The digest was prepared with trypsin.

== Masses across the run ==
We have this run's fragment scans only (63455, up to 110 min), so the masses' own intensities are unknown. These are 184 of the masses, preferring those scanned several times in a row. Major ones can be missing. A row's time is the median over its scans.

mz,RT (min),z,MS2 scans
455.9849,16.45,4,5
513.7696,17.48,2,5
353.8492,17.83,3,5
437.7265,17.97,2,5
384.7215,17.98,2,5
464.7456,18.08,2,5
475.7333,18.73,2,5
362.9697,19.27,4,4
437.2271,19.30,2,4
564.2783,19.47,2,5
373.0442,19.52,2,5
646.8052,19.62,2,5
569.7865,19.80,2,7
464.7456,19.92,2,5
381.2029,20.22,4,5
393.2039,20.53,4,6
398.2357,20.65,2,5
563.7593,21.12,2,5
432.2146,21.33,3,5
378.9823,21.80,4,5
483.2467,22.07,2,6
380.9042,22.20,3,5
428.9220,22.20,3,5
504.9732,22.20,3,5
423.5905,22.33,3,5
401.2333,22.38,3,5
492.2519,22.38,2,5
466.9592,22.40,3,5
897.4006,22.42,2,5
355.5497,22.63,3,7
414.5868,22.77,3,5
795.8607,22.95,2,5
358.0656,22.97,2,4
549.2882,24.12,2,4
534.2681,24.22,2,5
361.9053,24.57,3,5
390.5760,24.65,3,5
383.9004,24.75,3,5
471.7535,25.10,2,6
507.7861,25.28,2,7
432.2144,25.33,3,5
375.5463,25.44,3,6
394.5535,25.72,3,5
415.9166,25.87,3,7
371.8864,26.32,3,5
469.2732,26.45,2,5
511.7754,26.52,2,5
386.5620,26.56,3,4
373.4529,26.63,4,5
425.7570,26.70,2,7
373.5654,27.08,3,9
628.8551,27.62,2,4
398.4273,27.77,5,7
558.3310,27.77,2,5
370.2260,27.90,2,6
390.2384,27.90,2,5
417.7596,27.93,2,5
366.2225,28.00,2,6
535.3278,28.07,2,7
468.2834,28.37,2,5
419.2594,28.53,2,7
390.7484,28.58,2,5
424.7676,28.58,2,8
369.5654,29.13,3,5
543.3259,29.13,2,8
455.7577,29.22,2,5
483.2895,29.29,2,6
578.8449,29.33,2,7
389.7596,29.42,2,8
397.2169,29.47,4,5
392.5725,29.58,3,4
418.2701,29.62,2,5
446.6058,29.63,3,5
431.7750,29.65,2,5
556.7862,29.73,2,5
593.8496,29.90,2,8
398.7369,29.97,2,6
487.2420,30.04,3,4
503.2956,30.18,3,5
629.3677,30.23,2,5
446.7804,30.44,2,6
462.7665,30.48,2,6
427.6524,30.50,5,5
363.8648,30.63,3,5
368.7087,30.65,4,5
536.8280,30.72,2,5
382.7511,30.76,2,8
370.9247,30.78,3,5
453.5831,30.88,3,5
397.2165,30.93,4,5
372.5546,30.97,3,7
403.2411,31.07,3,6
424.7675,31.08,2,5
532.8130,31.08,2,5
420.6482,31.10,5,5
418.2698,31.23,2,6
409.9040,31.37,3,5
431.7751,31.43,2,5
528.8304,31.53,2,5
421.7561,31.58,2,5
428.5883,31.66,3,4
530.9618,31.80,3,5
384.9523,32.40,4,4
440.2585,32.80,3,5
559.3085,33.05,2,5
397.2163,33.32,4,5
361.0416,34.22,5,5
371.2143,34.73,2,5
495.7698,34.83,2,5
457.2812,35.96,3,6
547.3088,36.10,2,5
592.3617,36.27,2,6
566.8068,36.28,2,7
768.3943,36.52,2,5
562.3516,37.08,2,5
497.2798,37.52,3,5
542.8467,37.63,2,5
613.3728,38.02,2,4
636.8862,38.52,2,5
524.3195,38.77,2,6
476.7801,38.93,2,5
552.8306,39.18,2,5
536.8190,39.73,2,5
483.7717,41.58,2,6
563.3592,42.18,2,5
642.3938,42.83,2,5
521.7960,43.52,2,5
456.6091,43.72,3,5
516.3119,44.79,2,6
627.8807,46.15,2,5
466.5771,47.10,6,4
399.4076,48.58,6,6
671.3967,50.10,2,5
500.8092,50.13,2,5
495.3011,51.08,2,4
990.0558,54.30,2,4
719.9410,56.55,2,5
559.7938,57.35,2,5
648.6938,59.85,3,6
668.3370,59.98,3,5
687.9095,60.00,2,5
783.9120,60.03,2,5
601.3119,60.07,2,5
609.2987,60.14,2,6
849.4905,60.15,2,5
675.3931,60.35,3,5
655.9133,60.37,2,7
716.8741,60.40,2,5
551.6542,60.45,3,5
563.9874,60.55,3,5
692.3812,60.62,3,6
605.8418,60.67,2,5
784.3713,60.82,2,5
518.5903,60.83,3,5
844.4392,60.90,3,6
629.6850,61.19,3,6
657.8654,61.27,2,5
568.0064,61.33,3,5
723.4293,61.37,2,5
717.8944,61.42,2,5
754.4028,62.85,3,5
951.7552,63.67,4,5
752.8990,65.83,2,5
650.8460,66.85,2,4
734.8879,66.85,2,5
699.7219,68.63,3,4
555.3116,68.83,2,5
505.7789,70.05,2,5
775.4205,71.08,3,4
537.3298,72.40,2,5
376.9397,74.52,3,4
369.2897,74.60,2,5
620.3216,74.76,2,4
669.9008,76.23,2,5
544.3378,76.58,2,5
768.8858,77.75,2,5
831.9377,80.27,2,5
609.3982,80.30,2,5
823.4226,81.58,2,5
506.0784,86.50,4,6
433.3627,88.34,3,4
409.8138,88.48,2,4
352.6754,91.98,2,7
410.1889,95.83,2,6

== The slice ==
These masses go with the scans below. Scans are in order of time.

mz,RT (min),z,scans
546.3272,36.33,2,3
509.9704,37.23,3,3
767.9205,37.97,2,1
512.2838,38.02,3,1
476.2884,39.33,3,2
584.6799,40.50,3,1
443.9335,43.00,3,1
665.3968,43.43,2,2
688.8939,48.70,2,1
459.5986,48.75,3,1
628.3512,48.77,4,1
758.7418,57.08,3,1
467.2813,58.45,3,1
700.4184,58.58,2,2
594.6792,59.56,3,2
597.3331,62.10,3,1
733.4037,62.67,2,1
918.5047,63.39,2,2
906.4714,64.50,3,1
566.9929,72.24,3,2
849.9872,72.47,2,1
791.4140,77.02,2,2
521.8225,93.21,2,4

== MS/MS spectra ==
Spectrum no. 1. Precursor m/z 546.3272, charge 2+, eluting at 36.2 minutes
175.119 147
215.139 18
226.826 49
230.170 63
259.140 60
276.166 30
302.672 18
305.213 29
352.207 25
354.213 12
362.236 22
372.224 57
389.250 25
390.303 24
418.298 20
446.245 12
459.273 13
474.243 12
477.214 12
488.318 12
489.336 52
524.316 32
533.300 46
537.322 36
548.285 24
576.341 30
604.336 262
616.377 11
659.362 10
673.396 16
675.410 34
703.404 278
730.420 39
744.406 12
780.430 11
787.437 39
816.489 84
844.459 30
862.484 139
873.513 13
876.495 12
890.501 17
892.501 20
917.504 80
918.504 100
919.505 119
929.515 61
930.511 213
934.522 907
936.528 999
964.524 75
Putative peptide: (tmtpro)-GGGGAVLTR (99%)
Ion assignments: 175.119: y1+, 259.140: y2-NH3+, 276.166: y2+, 305.213: cleaved tag, 362.236: b1+, 372.224: y3-NH3+, 389.250: y3+, 488.318: y4+, 533.300: b4+, 537.322: parent-H2O++, 576.341: a5+, 604.336: b5+, 616.377: y6+, 673.396: y7+, 675.410: a6+, 703.404: b6+, 730.420: y8+, 816.489: b7+

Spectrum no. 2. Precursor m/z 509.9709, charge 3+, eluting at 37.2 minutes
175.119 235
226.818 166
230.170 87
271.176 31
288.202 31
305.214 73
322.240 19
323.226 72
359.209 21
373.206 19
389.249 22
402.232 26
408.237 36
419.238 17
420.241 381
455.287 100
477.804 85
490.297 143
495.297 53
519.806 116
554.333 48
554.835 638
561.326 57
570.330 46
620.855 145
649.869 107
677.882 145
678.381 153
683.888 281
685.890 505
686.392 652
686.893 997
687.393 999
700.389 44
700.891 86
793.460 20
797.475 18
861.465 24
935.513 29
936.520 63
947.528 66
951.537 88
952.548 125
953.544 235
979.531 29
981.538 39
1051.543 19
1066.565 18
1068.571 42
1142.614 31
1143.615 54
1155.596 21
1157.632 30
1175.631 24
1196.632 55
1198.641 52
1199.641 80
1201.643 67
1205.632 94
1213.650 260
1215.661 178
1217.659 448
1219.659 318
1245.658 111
Putative peptide: (tmtpro)-N(deam)GK(tmtpro)ETTLR (99%)
Ion assignments: 175.119: y1+, 271.176: y2-NH3+, 288.202: y2+, 305.214: cleaved tag, 389.249: y3+, 420.241: b1+, 455.287: b3++, 490.297: y4+, 519.806: b4++, 554.835: y7++, 561.326: b5-H2O++, 570.330: b5++, 620.855: b6++

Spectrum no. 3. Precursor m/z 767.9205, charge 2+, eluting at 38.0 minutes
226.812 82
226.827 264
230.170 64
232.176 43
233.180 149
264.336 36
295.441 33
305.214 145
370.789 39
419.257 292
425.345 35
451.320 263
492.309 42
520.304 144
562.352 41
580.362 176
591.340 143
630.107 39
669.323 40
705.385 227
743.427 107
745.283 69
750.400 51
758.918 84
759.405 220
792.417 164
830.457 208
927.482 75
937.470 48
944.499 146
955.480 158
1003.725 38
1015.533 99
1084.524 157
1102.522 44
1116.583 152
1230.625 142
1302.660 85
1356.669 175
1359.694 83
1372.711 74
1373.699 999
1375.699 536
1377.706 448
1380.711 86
Putative peptide: (tmtpro)-NTANSYEK(tmtpro) (99%)
Ion assignments: 305.214: cleaved tag, 419.257: b1+, 451.320: y1+, 492.309: a2+, 520.304: b2+, 562.352: y2-H2O+, 580.362: y2+, 591.340: b3+, 705.385: b4+, 743.427: y3+, 758.918: parent-H2O++, 759.405: parent-NH3++, 792.417: b5+, 830.457: y4+, 927.482: y5-NH3+, 937.470: b6-H2O+, 944.499: y5+, 955.480: b6+, 1015.533: y6+, 1084.524: b7+, 1116.583: y7+

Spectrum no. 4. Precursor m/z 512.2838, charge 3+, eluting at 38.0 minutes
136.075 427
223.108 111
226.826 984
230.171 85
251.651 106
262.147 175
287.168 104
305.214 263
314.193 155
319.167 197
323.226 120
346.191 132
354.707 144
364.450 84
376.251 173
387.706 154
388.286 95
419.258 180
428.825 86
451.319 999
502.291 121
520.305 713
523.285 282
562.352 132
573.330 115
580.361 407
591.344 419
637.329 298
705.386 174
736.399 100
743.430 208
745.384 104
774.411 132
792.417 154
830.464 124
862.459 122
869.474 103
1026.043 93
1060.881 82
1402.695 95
Same neutral mass as scan 3, in a different charge state and at about the same time. The peaks in common include that scan's b2+, b3+, b4+, b5+, y1+, y2+, y3+ and y4+.
Putative peptide: (tmtpro)-NTANSYEK(tmtpro) (99%)
Ion assignments: 136.075: imm(Y), 305.214: cleaved tag, 419.258: b1+, 451.319: y1+, 502.291: b2-H2O+, 520.305: b2+, 562.352: y2-H2O+, 573.330: b3-H2O+, 580.361: y2+, 591.344: b3+, 705.386: b4+, 743.430: y3+, 774.411: b5-H2O+, 792.417: b5+, 830.464: y4+

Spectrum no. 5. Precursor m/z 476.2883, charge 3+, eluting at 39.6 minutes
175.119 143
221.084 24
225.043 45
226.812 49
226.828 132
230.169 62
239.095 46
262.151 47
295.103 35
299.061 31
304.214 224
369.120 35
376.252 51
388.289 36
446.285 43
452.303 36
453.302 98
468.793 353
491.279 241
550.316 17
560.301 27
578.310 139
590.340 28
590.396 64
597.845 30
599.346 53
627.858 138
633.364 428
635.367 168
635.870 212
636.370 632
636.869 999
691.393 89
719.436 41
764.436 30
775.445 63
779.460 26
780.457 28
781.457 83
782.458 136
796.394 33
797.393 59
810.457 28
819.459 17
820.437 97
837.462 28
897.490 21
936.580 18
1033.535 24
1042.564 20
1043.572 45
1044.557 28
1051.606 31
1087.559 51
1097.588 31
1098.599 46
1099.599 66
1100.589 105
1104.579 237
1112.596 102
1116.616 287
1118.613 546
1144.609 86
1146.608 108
Putative peptide: (tmtpro)-ADSLEK(tmtpro)R (98%)
Ion assignments: 175.119: y1+, 304.214: y2++, 376.252: b1+, 468.793: y5++, 491.279: b2+, 550.316: a3+, 560.301: b3-H2O+, 578.310: b3+, 590.396: y2-NH3+, 691.393: b4+, 719.436: y3-NH3+, 820.437: b5+, 936.580: y5+, 1051.606: y6+

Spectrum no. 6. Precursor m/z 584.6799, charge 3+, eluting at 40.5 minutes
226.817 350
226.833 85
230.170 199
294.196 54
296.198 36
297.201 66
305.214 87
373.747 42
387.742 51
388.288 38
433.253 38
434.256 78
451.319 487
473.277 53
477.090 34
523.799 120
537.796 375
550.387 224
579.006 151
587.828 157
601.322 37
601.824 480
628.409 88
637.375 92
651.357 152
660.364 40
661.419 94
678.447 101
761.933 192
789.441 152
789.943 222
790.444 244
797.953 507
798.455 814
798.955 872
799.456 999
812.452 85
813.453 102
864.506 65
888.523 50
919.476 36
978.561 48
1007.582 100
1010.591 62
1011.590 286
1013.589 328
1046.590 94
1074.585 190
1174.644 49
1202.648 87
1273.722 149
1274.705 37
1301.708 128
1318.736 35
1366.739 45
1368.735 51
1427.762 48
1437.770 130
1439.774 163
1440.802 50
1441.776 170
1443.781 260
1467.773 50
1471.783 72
Putative peptide: (tmtpro)-RALENGEQVK(tmtpro) (99%)
Ion assignments: 305.214: cleaved tag, 387.742: b4++, 451.319: y1+, 473.277: b6++, 537.796: b7++, 550.387: y2+, 579.006: parent-NH3+++, 601.824: b8++, 628.409: b3-NH3+, 651.357: b9++, 661.419: y3-NH3+, 678.447: y3+, 864.506: y5+, 888.523: b5+, 978.561: y6+, 1046.590: a7+, 1074.585: b7+, 1174.644: a8+, 1202.648: b8+, 1273.722: y9-H2O+, 1274.705: y9-NH3+, 1301.708: b9+

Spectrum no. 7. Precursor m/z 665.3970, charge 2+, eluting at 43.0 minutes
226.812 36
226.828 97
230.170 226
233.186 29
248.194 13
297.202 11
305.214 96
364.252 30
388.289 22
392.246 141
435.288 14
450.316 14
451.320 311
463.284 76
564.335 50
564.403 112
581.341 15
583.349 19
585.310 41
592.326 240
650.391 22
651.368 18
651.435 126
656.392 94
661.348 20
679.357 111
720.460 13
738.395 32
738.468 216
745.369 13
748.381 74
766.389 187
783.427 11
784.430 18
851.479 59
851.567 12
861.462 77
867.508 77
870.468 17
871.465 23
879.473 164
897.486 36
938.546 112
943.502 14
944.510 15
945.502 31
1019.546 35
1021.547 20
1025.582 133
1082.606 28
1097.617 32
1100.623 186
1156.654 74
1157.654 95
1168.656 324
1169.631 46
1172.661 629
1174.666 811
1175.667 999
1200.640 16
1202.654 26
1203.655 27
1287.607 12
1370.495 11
Putative peptide: (tmtpro)-SAESSLK(tmtpro) (95%)
Ion assignments: 305.214: cleaved tag, 364.252: a1+, 392.246: b1+, 435.288: a2+, 451.320: y1+, 463.284: b2+, 564.335: a3+, 564.403: y2+, 592.326: b3+, 651.435: y3+, 656.392: parent-H2O++, 661.348: b4-H2O+, 679.357: b4+, 720.460: y4-H2O+, 738.395: a5+, 738.468: y4+, 748.381: b5-H2O+, 766.389: b5+, 851.479: a6+, 861.462: b6-H2O+, 867.508: y5+, 879.473: b6+, 938.546: y6+

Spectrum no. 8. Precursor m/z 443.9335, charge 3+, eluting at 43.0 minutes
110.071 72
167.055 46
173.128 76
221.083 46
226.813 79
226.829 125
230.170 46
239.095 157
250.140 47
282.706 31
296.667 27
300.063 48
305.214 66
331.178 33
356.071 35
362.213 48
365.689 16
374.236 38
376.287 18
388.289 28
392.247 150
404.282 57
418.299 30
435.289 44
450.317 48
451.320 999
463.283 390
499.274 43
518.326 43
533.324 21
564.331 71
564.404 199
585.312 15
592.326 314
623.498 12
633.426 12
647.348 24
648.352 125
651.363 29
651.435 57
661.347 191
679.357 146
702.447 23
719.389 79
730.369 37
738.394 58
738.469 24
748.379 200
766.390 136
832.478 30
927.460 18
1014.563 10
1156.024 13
The same neutral mass as scan 7, in a different charge state and at about the same time. Shared peaks include that scan's b2+, b3+, b4+, b5+, y1+, y2+, y3+ and y4+.
Putative peptide: (tmtpro)-SAESSLK(tmtpro) (95%)
Ion assignments: 282.706: y2++, 305.214: cleaved tag, 392.247: b1+, 435.289: a2+, 451.320: y1+, 463.283: b2+, 564.331: a3+, 564.404: y2+, 592.326: b3+, 633.426: y3-H2O+, 651.363: a4+, 651.435: y3+, 661.347: b4-H2O+, 679.357: b4+, 738.394: a5+, 738.469: y4+, 748.379: b5-H2O+, 766.390: b5+

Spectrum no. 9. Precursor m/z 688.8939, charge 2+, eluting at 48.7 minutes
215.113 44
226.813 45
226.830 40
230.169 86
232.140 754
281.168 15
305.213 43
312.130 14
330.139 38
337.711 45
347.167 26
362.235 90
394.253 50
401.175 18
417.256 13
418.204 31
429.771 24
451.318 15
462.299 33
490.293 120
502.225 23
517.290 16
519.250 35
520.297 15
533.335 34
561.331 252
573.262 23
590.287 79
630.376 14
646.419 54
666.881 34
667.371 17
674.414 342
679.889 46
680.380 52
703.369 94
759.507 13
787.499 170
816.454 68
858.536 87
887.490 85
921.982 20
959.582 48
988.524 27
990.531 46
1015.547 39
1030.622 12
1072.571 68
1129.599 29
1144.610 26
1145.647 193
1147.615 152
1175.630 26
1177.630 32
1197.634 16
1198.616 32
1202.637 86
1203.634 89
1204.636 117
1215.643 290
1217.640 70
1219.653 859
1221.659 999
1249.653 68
Putative peptide: (tmtpro)-GQAIIATADGR (99%)
Ion assignments: 215.113: y2-NH3+, 232.140: y2+, 305.213: cleaved tag, 330.139: y3-NH3+, 347.167: y3+, 362.235: b1+, 401.175: y4-NH3+, 418.204: y4+, 462.299: a2+, 490.293: b2+, 502.225: y5-NH3+, 519.250: y5+, 533.335: a3+, 561.331: b3+, 573.262: y6-NH3+, 590.287: y6+, 646.419: a4+, 674.414: b4+, 679.889: parent-H2O++, 680.380: parent-NH3++, 703.369: y7+, 759.507: a5+, 787.499: b5+, 816.454: y8+, 858.536: b6+, 887.490: y9+, 959.582: b7+, 1015.547: y10+, 1030.622: b8+, 1145.647: b9+

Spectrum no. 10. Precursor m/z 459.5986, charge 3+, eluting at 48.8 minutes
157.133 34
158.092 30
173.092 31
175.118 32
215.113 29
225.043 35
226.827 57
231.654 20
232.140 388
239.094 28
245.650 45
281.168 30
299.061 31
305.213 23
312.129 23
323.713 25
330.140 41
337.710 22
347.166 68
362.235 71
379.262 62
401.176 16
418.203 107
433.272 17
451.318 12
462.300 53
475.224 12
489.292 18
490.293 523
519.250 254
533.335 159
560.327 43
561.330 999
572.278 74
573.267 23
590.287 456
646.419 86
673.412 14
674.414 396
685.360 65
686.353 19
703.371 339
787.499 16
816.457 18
Same neutral mass as scan 9, at another charge and at about the same time. Shared peaks include that scan's b5+, y2+, y3+, y4+, y5+, y6+, y7+ and y8+.
Putative peptide: (tmtpro)-GQAIIATADGR (99%)
Ion assignments: 158.092: y1-NH3+, 173.092: internal AT, 175.118: y1+, 215.113: y2-NH3+, 232.140: y2+, 305.213: cleaved tag, 330.140: y3-NH3+, 347.166: y3+, 362.235: b1+, 401.176: y4-NH3+, 418.203: y4+, 462.300: a2+, 490.293: b2+, 519.250: y5+, 533.335: a3+, 561.330: b3+, 572.278: y6-H2O+, 590.287: y6+, 646.419: a4+, 674.414: b4+, 685.360: y7-H2O+, 703.371: y7+, 787.499: b5+, 816.457: y8+

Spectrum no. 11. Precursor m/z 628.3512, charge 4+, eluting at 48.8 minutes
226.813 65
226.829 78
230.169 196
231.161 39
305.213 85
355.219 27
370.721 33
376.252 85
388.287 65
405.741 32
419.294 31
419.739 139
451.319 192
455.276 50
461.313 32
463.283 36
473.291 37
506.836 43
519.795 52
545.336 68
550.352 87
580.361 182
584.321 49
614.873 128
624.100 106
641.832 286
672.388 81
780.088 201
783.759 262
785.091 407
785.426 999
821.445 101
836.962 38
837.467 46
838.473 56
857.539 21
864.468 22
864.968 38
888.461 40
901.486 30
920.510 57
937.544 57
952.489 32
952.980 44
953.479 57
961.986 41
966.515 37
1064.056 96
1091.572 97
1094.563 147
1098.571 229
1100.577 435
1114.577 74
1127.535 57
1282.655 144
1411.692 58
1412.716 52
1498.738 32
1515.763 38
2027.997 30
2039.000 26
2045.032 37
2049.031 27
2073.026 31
Putative peptide: (tmtpro)-RTFEVTEDESK(tmtpro)EK(tmtpro) (99%)
Ion assignments: 231.161: b1++, 305.213: cleaved tag, 355.219: b3++, 419.739: b4++, 451.319: y1+, 461.313: b1+, 506.836: y3++, 519.795: b6++, 545.336: b2-NH3+, 550.352: y4++, 580.361: y2+, 584.321: b7++, 614.873: y5++, 624.100: parent-NH3++++, 641.832: b8++, 672.388: y6++, 821.445: b4-NH3+, 836.962: y9++, 837.467: parent+++, 838.473: b4+, 901.486: y10++, 920.510: b5-NH3+, 937.544: b5+, 966.515: y11-NH3++, 1282.655: b8+, 1411.692: b9+, 1498.738: b10+

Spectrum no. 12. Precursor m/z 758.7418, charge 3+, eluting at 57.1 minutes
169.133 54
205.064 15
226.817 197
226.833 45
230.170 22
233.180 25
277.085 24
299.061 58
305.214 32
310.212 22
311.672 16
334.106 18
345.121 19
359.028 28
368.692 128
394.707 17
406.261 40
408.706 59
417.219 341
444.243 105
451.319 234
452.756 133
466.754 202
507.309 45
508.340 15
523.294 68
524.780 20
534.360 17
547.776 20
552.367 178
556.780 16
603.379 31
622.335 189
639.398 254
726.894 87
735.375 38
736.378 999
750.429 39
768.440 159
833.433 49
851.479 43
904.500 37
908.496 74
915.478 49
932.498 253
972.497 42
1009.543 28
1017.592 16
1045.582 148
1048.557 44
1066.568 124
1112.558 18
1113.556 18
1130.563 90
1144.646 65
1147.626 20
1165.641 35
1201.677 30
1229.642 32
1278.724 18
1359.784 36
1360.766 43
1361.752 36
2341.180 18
Putative peptide: (tmtpro)-TTDNPVLVGTGM(ox)ESTK(tmtpro) (99%)
Ion assignments: 205.064: internal GM(ox), 277.085: internal M(ox)E, 305.214: cleaved tag, 310.212: internal PVL, 334.106: internal GM(ox)E, 406.261: b1+, 451.319: y1+, 507.309: b2+, 534.360: y2-H2O+, 552.367: y2+, 556.780: y8-H2O++, 622.335: b3+, 639.398: y3+, 736.378: b4+, 750.429: y4-H2O+, 768.440: y4+, 833.433: b5+, 851.479: y5-CH4SO+, 904.500: a6+, 908.496: y6-CH4SO+, 915.478: y5+, 932.498: b6+, 972.497: y6+, 1009.543: y7-CH4SO+, 1017.592: a7+, 1045.582: b7+, 1066.568: y8-CH4SO+, 1112.558: y8-H2O+, 1113.556: y8-H2O+ M+1, 1130.563: y8+, 1144.646: b8+, 1165.641: y9-CH4SO+, 1201.677: b9+, 1229.642: y9+, 1278.724: y10-CH4SO+

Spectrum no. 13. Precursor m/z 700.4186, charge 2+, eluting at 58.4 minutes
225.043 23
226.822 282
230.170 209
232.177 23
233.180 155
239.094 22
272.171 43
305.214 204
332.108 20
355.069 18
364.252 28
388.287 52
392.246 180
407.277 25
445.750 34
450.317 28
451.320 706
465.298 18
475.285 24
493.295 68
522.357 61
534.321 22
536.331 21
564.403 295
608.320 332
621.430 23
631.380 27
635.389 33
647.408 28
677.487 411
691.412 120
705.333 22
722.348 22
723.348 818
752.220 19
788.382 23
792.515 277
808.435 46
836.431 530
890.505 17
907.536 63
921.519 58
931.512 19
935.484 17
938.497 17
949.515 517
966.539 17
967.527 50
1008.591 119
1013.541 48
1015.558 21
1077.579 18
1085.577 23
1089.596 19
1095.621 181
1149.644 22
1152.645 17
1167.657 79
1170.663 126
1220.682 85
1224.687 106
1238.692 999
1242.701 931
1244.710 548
Putative peptide: (tmtpro)-STDDLLK(tmtpro) (99%)
Ion assignments: 305.214: cleaved tag, 332.108: internal TDD, 364.252: a1+, 392.246: b1+, 451.320: y1+, 465.298: a2+, 475.285: b2-H2O+, 493.295: b2+, 564.403: y2+, 608.320: b3+, 677.487: y3+, 691.412: parent-H2O++, 705.333: b4-H2O+, 723.348: b4+, 792.515: y4+, 808.435: a5+, 836.431: b5+, 907.536: y5+, 921.519: a6+, 931.512: b6-H2O+, 949.515: b6+, 1008.591: y6+

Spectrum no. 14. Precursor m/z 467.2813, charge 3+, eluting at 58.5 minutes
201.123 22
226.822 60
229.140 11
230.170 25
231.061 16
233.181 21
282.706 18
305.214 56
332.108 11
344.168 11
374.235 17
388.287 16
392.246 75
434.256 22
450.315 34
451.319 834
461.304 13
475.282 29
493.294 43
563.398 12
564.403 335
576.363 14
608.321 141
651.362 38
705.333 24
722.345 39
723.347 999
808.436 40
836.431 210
Same neutral mass as scan 13, at another charge and at about the same time. The peaks in common include scan 13's b1+, b2+, b3+, b4+, b5+, y1+ and y2+.
Putative peptide: (tmtpro)-STDDLLK(tmtpro) (98%)
Ion assignments: 231.061: internal DD, 282.706: y2++, 305.214: cleaved tag, 332.108: internal TDD, 392.246: b1+, 451.319: y1+, 475.282: b2-H2O+, 493.294: b2+, 564.403: y2+, 608.321: b3+, 705.333: b4-H2O+, 723.347: b4+, 808.436: a5+, 836.431: b5+

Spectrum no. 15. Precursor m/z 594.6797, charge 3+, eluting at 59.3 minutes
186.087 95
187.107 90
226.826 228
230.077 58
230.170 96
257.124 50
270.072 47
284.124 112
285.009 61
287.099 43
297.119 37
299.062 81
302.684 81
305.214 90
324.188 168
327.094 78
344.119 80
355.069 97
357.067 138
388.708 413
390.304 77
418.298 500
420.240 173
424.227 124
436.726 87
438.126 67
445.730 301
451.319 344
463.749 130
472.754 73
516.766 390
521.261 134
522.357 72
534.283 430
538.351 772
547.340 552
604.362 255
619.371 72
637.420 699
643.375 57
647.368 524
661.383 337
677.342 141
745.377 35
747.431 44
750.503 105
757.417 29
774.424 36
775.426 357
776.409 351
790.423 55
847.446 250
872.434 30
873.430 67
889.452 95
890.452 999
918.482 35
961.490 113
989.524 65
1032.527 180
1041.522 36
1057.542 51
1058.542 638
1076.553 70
Putative peptide: (tmtpro)-N(deam)NIEANAIVSK(tmtpro) (95%)
Ion assignments: 257.124: internal ANA, 305.214: cleaved tag, 420.240: b1+, 451.319: y1+, 534.283: b2+, 538.351: y2+, 619.371: a3+, 637.420: y3+, 647.368: b3+, 750.503: y4+, 776.409: b4+, 847.446: b5+, 961.490: b6+, 1032.527: b7+

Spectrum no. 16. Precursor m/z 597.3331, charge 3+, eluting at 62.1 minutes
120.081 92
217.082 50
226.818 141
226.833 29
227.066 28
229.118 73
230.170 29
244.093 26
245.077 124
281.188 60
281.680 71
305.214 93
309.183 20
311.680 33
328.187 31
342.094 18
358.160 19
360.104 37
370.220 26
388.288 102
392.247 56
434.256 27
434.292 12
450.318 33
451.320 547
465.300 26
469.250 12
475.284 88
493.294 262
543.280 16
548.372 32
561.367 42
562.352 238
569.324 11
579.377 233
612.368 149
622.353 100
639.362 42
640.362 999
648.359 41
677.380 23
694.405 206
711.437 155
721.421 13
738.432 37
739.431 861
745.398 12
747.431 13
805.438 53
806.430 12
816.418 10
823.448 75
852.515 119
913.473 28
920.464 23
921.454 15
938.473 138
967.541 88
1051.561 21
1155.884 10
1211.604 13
Putative peptide: (tmtpro)-STFVIDEDQK(tmtpro) (99%)
Ion assignments: 120.081: imm(F), 217.082: internal DE-CO, 227.066: internal DE-H2O, 229.118: internal ID, 244.093: internal DQ, 245.077: internal DE, 281.680: y2-NH3++, 305.214: cleaved tag, 328.187: internal VID, 342.094: internal DED-H2O, 358.160: internal IDE, 360.104: internal DED, 392.247: b1+, 434.292: y1-NH3+, 451.320: y1+, 465.300: a2+, 475.284: b2-H2O+, 493.294: b2+, 561.367: y2-H2O+, 562.352: y2-NH3+, 579.377: y2+, 612.368: a3+, 622.353: b3-H2O+, 640.362: b3+, 677.380: y3-NH3+, 694.405: y3+, 711.437: a4+, 721.421: b4-H2O+, 739.431: b4+, 805.438: y4-H2O+, 823.448: y4+, 852.515: b5+, 920.464: y5-H2O+, 921.454: y5-NH3+, 938.473: y5+, 967.541: b6+, 1051.561: y6+, 1211.604: b8+

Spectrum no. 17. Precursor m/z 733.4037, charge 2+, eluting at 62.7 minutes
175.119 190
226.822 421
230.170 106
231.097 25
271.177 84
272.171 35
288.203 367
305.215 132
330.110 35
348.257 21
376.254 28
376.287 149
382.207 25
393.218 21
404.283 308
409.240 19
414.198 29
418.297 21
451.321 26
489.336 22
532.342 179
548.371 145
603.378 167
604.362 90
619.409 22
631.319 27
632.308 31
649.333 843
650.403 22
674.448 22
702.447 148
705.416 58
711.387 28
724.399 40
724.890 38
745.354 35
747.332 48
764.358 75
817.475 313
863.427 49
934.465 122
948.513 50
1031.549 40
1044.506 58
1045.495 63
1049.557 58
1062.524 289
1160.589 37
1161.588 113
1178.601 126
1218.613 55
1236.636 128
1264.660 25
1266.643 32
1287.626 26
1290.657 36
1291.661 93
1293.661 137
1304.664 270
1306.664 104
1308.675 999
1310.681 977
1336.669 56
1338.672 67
Putative peptide: (tmtpro)-VQAVDMTELR (99%)
Ion assignments: 175.119: y1+, 231.097: internal TE, 271.177: y2-NH3+, 288.203: y2+, 305.215: cleaved tag, 376.287: a1+, 404.283: b1+, 414.198: internal QAVD, 532.342: b2+, 603.378: b3+, 631.319: y5-H2O+, 632.308: y5-NH3+, 649.333: y5+, 674.448: a4+, 702.447: b4+, 724.399: parent-H2O++, 724.890: parent-NH3++, 747.332: y6-NH3+, 764.358: y6+, 817.475: b5+, 863.427: y7+, 934.465: y8+, 948.513: b6+, 1031.549: b7-H2O+, 1044.506: y9-H2O+, 1045.495: y9-NH3+, 1049.557: b7+, 1062.524: y9+, 1160.589: b8-H2O+, 1161.588: b8-NH3+, 1178.601: b8+

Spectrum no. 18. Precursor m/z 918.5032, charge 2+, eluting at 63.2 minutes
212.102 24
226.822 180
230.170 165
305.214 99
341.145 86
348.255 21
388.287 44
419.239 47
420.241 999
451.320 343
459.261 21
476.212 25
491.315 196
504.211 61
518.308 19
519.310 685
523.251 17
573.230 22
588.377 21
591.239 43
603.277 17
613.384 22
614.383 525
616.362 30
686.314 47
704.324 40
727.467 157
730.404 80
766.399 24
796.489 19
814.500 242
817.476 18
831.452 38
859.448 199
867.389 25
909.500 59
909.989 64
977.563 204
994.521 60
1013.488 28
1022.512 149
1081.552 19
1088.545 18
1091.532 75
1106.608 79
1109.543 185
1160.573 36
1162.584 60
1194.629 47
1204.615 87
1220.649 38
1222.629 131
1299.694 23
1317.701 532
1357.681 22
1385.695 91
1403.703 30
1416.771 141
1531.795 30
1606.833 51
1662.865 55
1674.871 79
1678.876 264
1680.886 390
Putative peptide: (tmtpro)-DVPNEYSIYK(tmtpro) (99%)
Ion assignments: 212.102: internal PN, 305.214: cleaved tag, 341.145: internal PNE, 420.241: b1+, 451.320: y1+, 491.315: a2+, 504.211: internal PNEY, 519.310: b2+, 591.239: internal PNEYS, 614.383: y2+, 616.362: b3+, 704.324: internal PNEYSI, 727.467: y3+, 730.404: b4+, 796.489: y4-H2O+, 814.500: y4+, 831.452: a5+, 859.448: b5+, 909.500: parent-H2O++, 909.989: parent-NH3++, 977.563: y5+, 994.521: a6+, 1022.512: b6+, 1081.552: a7+, 1091.532: b7-H2O+, 1106.608: y6+, 1109.543: b7+, 1194.629: a8+, 1204.615: b8-H2O+, 1220.649: y7+, 1222.629: b8+, 1299.694: y8-H2O+, 1317.701: y8+, 1385.695: b9+, 1416.771: y9+

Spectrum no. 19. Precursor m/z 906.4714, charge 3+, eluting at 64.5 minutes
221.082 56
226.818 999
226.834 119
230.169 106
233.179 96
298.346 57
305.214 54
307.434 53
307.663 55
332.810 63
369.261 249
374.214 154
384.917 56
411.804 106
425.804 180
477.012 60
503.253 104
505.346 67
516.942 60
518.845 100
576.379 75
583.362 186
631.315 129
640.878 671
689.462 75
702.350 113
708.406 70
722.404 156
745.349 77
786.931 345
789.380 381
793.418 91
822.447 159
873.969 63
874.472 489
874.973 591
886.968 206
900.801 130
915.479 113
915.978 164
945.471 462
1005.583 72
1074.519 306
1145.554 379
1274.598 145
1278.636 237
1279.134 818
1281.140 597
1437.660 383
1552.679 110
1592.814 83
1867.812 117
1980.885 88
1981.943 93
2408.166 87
Putative peptide: (tmtpro)-K(tmtpro)IWEDYEAEGVSAQEQAR (99%)
Ion assignments: 305.214: cleaved tag, 369.261: b1++, 374.214: y3+, 425.804: b2++, 503.253: y4+, 518.845: b3++, 583.362: b4++, 631.315: y5+, 640.878: b5++, 702.350: y6+, 722.404: b6++, 786.931: b7++, 789.380: y7+, 822.447: b8++, 886.968: b9++, 900.801: parent-NH3+++, 915.479: b10++, 915.978: b10++ M+1, 945.471: y9+, 1074.519: y10+, 1145.554: y11+, 1274.598: y12+, 1437.660: y13+, 1552.679: y14+, 1867.812: y16+, 1980.885: y17+

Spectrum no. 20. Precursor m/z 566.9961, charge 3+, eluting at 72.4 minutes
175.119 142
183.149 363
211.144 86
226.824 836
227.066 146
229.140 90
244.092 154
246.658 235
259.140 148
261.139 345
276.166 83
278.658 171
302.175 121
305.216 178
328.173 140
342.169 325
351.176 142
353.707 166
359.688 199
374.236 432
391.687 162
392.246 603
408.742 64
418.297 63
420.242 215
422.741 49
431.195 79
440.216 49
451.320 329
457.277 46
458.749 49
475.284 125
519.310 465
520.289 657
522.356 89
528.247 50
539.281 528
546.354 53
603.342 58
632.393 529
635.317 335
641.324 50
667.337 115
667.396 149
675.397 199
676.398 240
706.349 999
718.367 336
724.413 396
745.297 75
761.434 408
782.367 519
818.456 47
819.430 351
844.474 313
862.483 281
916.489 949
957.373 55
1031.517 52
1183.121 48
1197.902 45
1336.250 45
Putative peptide: (tmtpro)-DVLETLGTDK(tmtpro) (99%)
Ion assignments: 305.216: cleaved tag, 353.707: y4-H2O++, 392.246: a1+, 420.242: b1+, 451.320: y1+, 519.310: b2+, 632.393: b3+, 667.396: y3+, 724.413: y4+, 761.434: b4+, 844.474: b5-H2O+, 862.483: b5+
Likely also present: (tmtpro)-SM(ox)QDPIADMLTR (3+), giving 175.119: y1+, 276.166: y2+, 520.289: y4+, 539.281: b2+, 635.317: y5+, 667.337: b3+, 782.367: b4+, 916.489: y8+, 1031.517: y9+

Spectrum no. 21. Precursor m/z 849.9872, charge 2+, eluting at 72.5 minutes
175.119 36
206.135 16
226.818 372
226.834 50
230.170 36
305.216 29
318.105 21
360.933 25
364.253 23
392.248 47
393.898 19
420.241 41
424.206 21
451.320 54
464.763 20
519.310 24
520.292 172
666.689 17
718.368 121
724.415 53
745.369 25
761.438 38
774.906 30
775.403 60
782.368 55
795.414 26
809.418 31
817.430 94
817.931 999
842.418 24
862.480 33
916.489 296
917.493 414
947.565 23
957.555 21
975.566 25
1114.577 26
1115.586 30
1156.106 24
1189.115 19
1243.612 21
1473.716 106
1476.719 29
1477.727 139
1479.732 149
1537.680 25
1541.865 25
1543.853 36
The same neutral mass as scan 20, at another charge and at about the same time. The peaks in common include that scan's b1+, b2+, b4+, b5+, y1+ and y4+.
Putative peptide: (tmtpro)-DVLETLGTDK(tmtpro) (90%)
Ion assignments: 305.216: cleaved tag, 392.248: a1+, 420.241: b1+, 451.320: y1+, 519.310: b2+, 724.415: y4+, 761.438: b4+, 862.480: b5+, 957.555: b6-H2O+, 975.566: b6+

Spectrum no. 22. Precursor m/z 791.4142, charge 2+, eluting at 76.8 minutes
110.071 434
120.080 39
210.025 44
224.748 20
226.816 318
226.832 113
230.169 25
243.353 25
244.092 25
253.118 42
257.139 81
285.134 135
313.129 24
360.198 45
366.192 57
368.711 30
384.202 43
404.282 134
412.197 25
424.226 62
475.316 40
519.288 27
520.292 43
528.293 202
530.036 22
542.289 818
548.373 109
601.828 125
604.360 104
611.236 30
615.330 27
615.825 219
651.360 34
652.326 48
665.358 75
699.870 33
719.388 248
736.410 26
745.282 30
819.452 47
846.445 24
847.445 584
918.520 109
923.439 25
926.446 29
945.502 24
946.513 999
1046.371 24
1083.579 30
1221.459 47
Putative peptide: (tmtpro)-VAEDQVHFVSF (99%)
Ion assignments: 110.071: imm(H), 120.080: imm(F), 244.092: internal DQ, 253.118: y2+, 257.139: internal HF-CO, 285.134: internal HF, 384.202: internal VHF, 404.282: b1+, 475.316: b2+, 542.289: b7++, 604.360: b3+, 615.825: b8++, 665.358: b9++, 699.870: b10-H2O++, 719.388: b4+, 819.452: a5+, 847.445: b5+, 918.520: a6+, 946.513: b6+, 1083.579: b7+

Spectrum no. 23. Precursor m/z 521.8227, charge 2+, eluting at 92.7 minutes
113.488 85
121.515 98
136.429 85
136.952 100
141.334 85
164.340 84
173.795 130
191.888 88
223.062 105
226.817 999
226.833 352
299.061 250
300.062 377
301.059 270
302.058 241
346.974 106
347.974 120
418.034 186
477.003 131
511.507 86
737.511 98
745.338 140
Putative peptide: no reliable match

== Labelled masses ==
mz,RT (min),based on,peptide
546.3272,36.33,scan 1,(tmtpro)-GGGGAVLTR
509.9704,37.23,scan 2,(tmtpro)-N(deam)GK(tmtpro)ETTLR
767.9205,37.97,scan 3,(tmtpro)-NTANSYEK(tmtpro)
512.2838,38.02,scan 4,(tmtpro)-NTANSYEK(tmtpro)
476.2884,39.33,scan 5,(tmtpro)-ADSLEK(tmtpro)R
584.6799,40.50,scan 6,(tmtpro)-RALENGEQVK(tmtpro)
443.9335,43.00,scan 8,(tmtpro)-SAESSLK(tmtpro)
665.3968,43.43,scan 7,(tmtpro)-SAESSLK(tmtpro)
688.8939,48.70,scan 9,(tmtpro)-GQAIIATADGR
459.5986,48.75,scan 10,(tmtpro)-GQAIIATADGR
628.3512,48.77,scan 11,(tmtpro)-RTFEVTEDESK(tmtpro)EK(tmtpro)
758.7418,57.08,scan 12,(tmtpro)-TTDNPVLVGTGM(ox)ESTK(tmtpro)
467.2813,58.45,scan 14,(tmtpro)-STDDLLK(tmtpro)
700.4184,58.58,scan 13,(tmtpro)-STDDLLK(tmtpro)
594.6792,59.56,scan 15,(tmtpro)-N(deam)NIEANAIVSK(tmtpro)
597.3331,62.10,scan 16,(tmtpro)-STFVIDEDQK(tmtpro)
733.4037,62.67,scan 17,(tmtpro)-VQAVDMTELR
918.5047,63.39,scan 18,(tmtpro)-DVPNEYSIYK(tmtpro)
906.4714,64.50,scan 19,(tmtpro)-K(tmtpro)IWEDYEAEGVSAQEQAR
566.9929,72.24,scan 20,(tmtpro)-DVLETLGTDK(tmtpro)
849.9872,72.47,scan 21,(tmtpro)-DVLETLGTDK(tmtpro)
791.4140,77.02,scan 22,(tmtpro)-VAEDQVHFVSF
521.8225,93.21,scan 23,unknown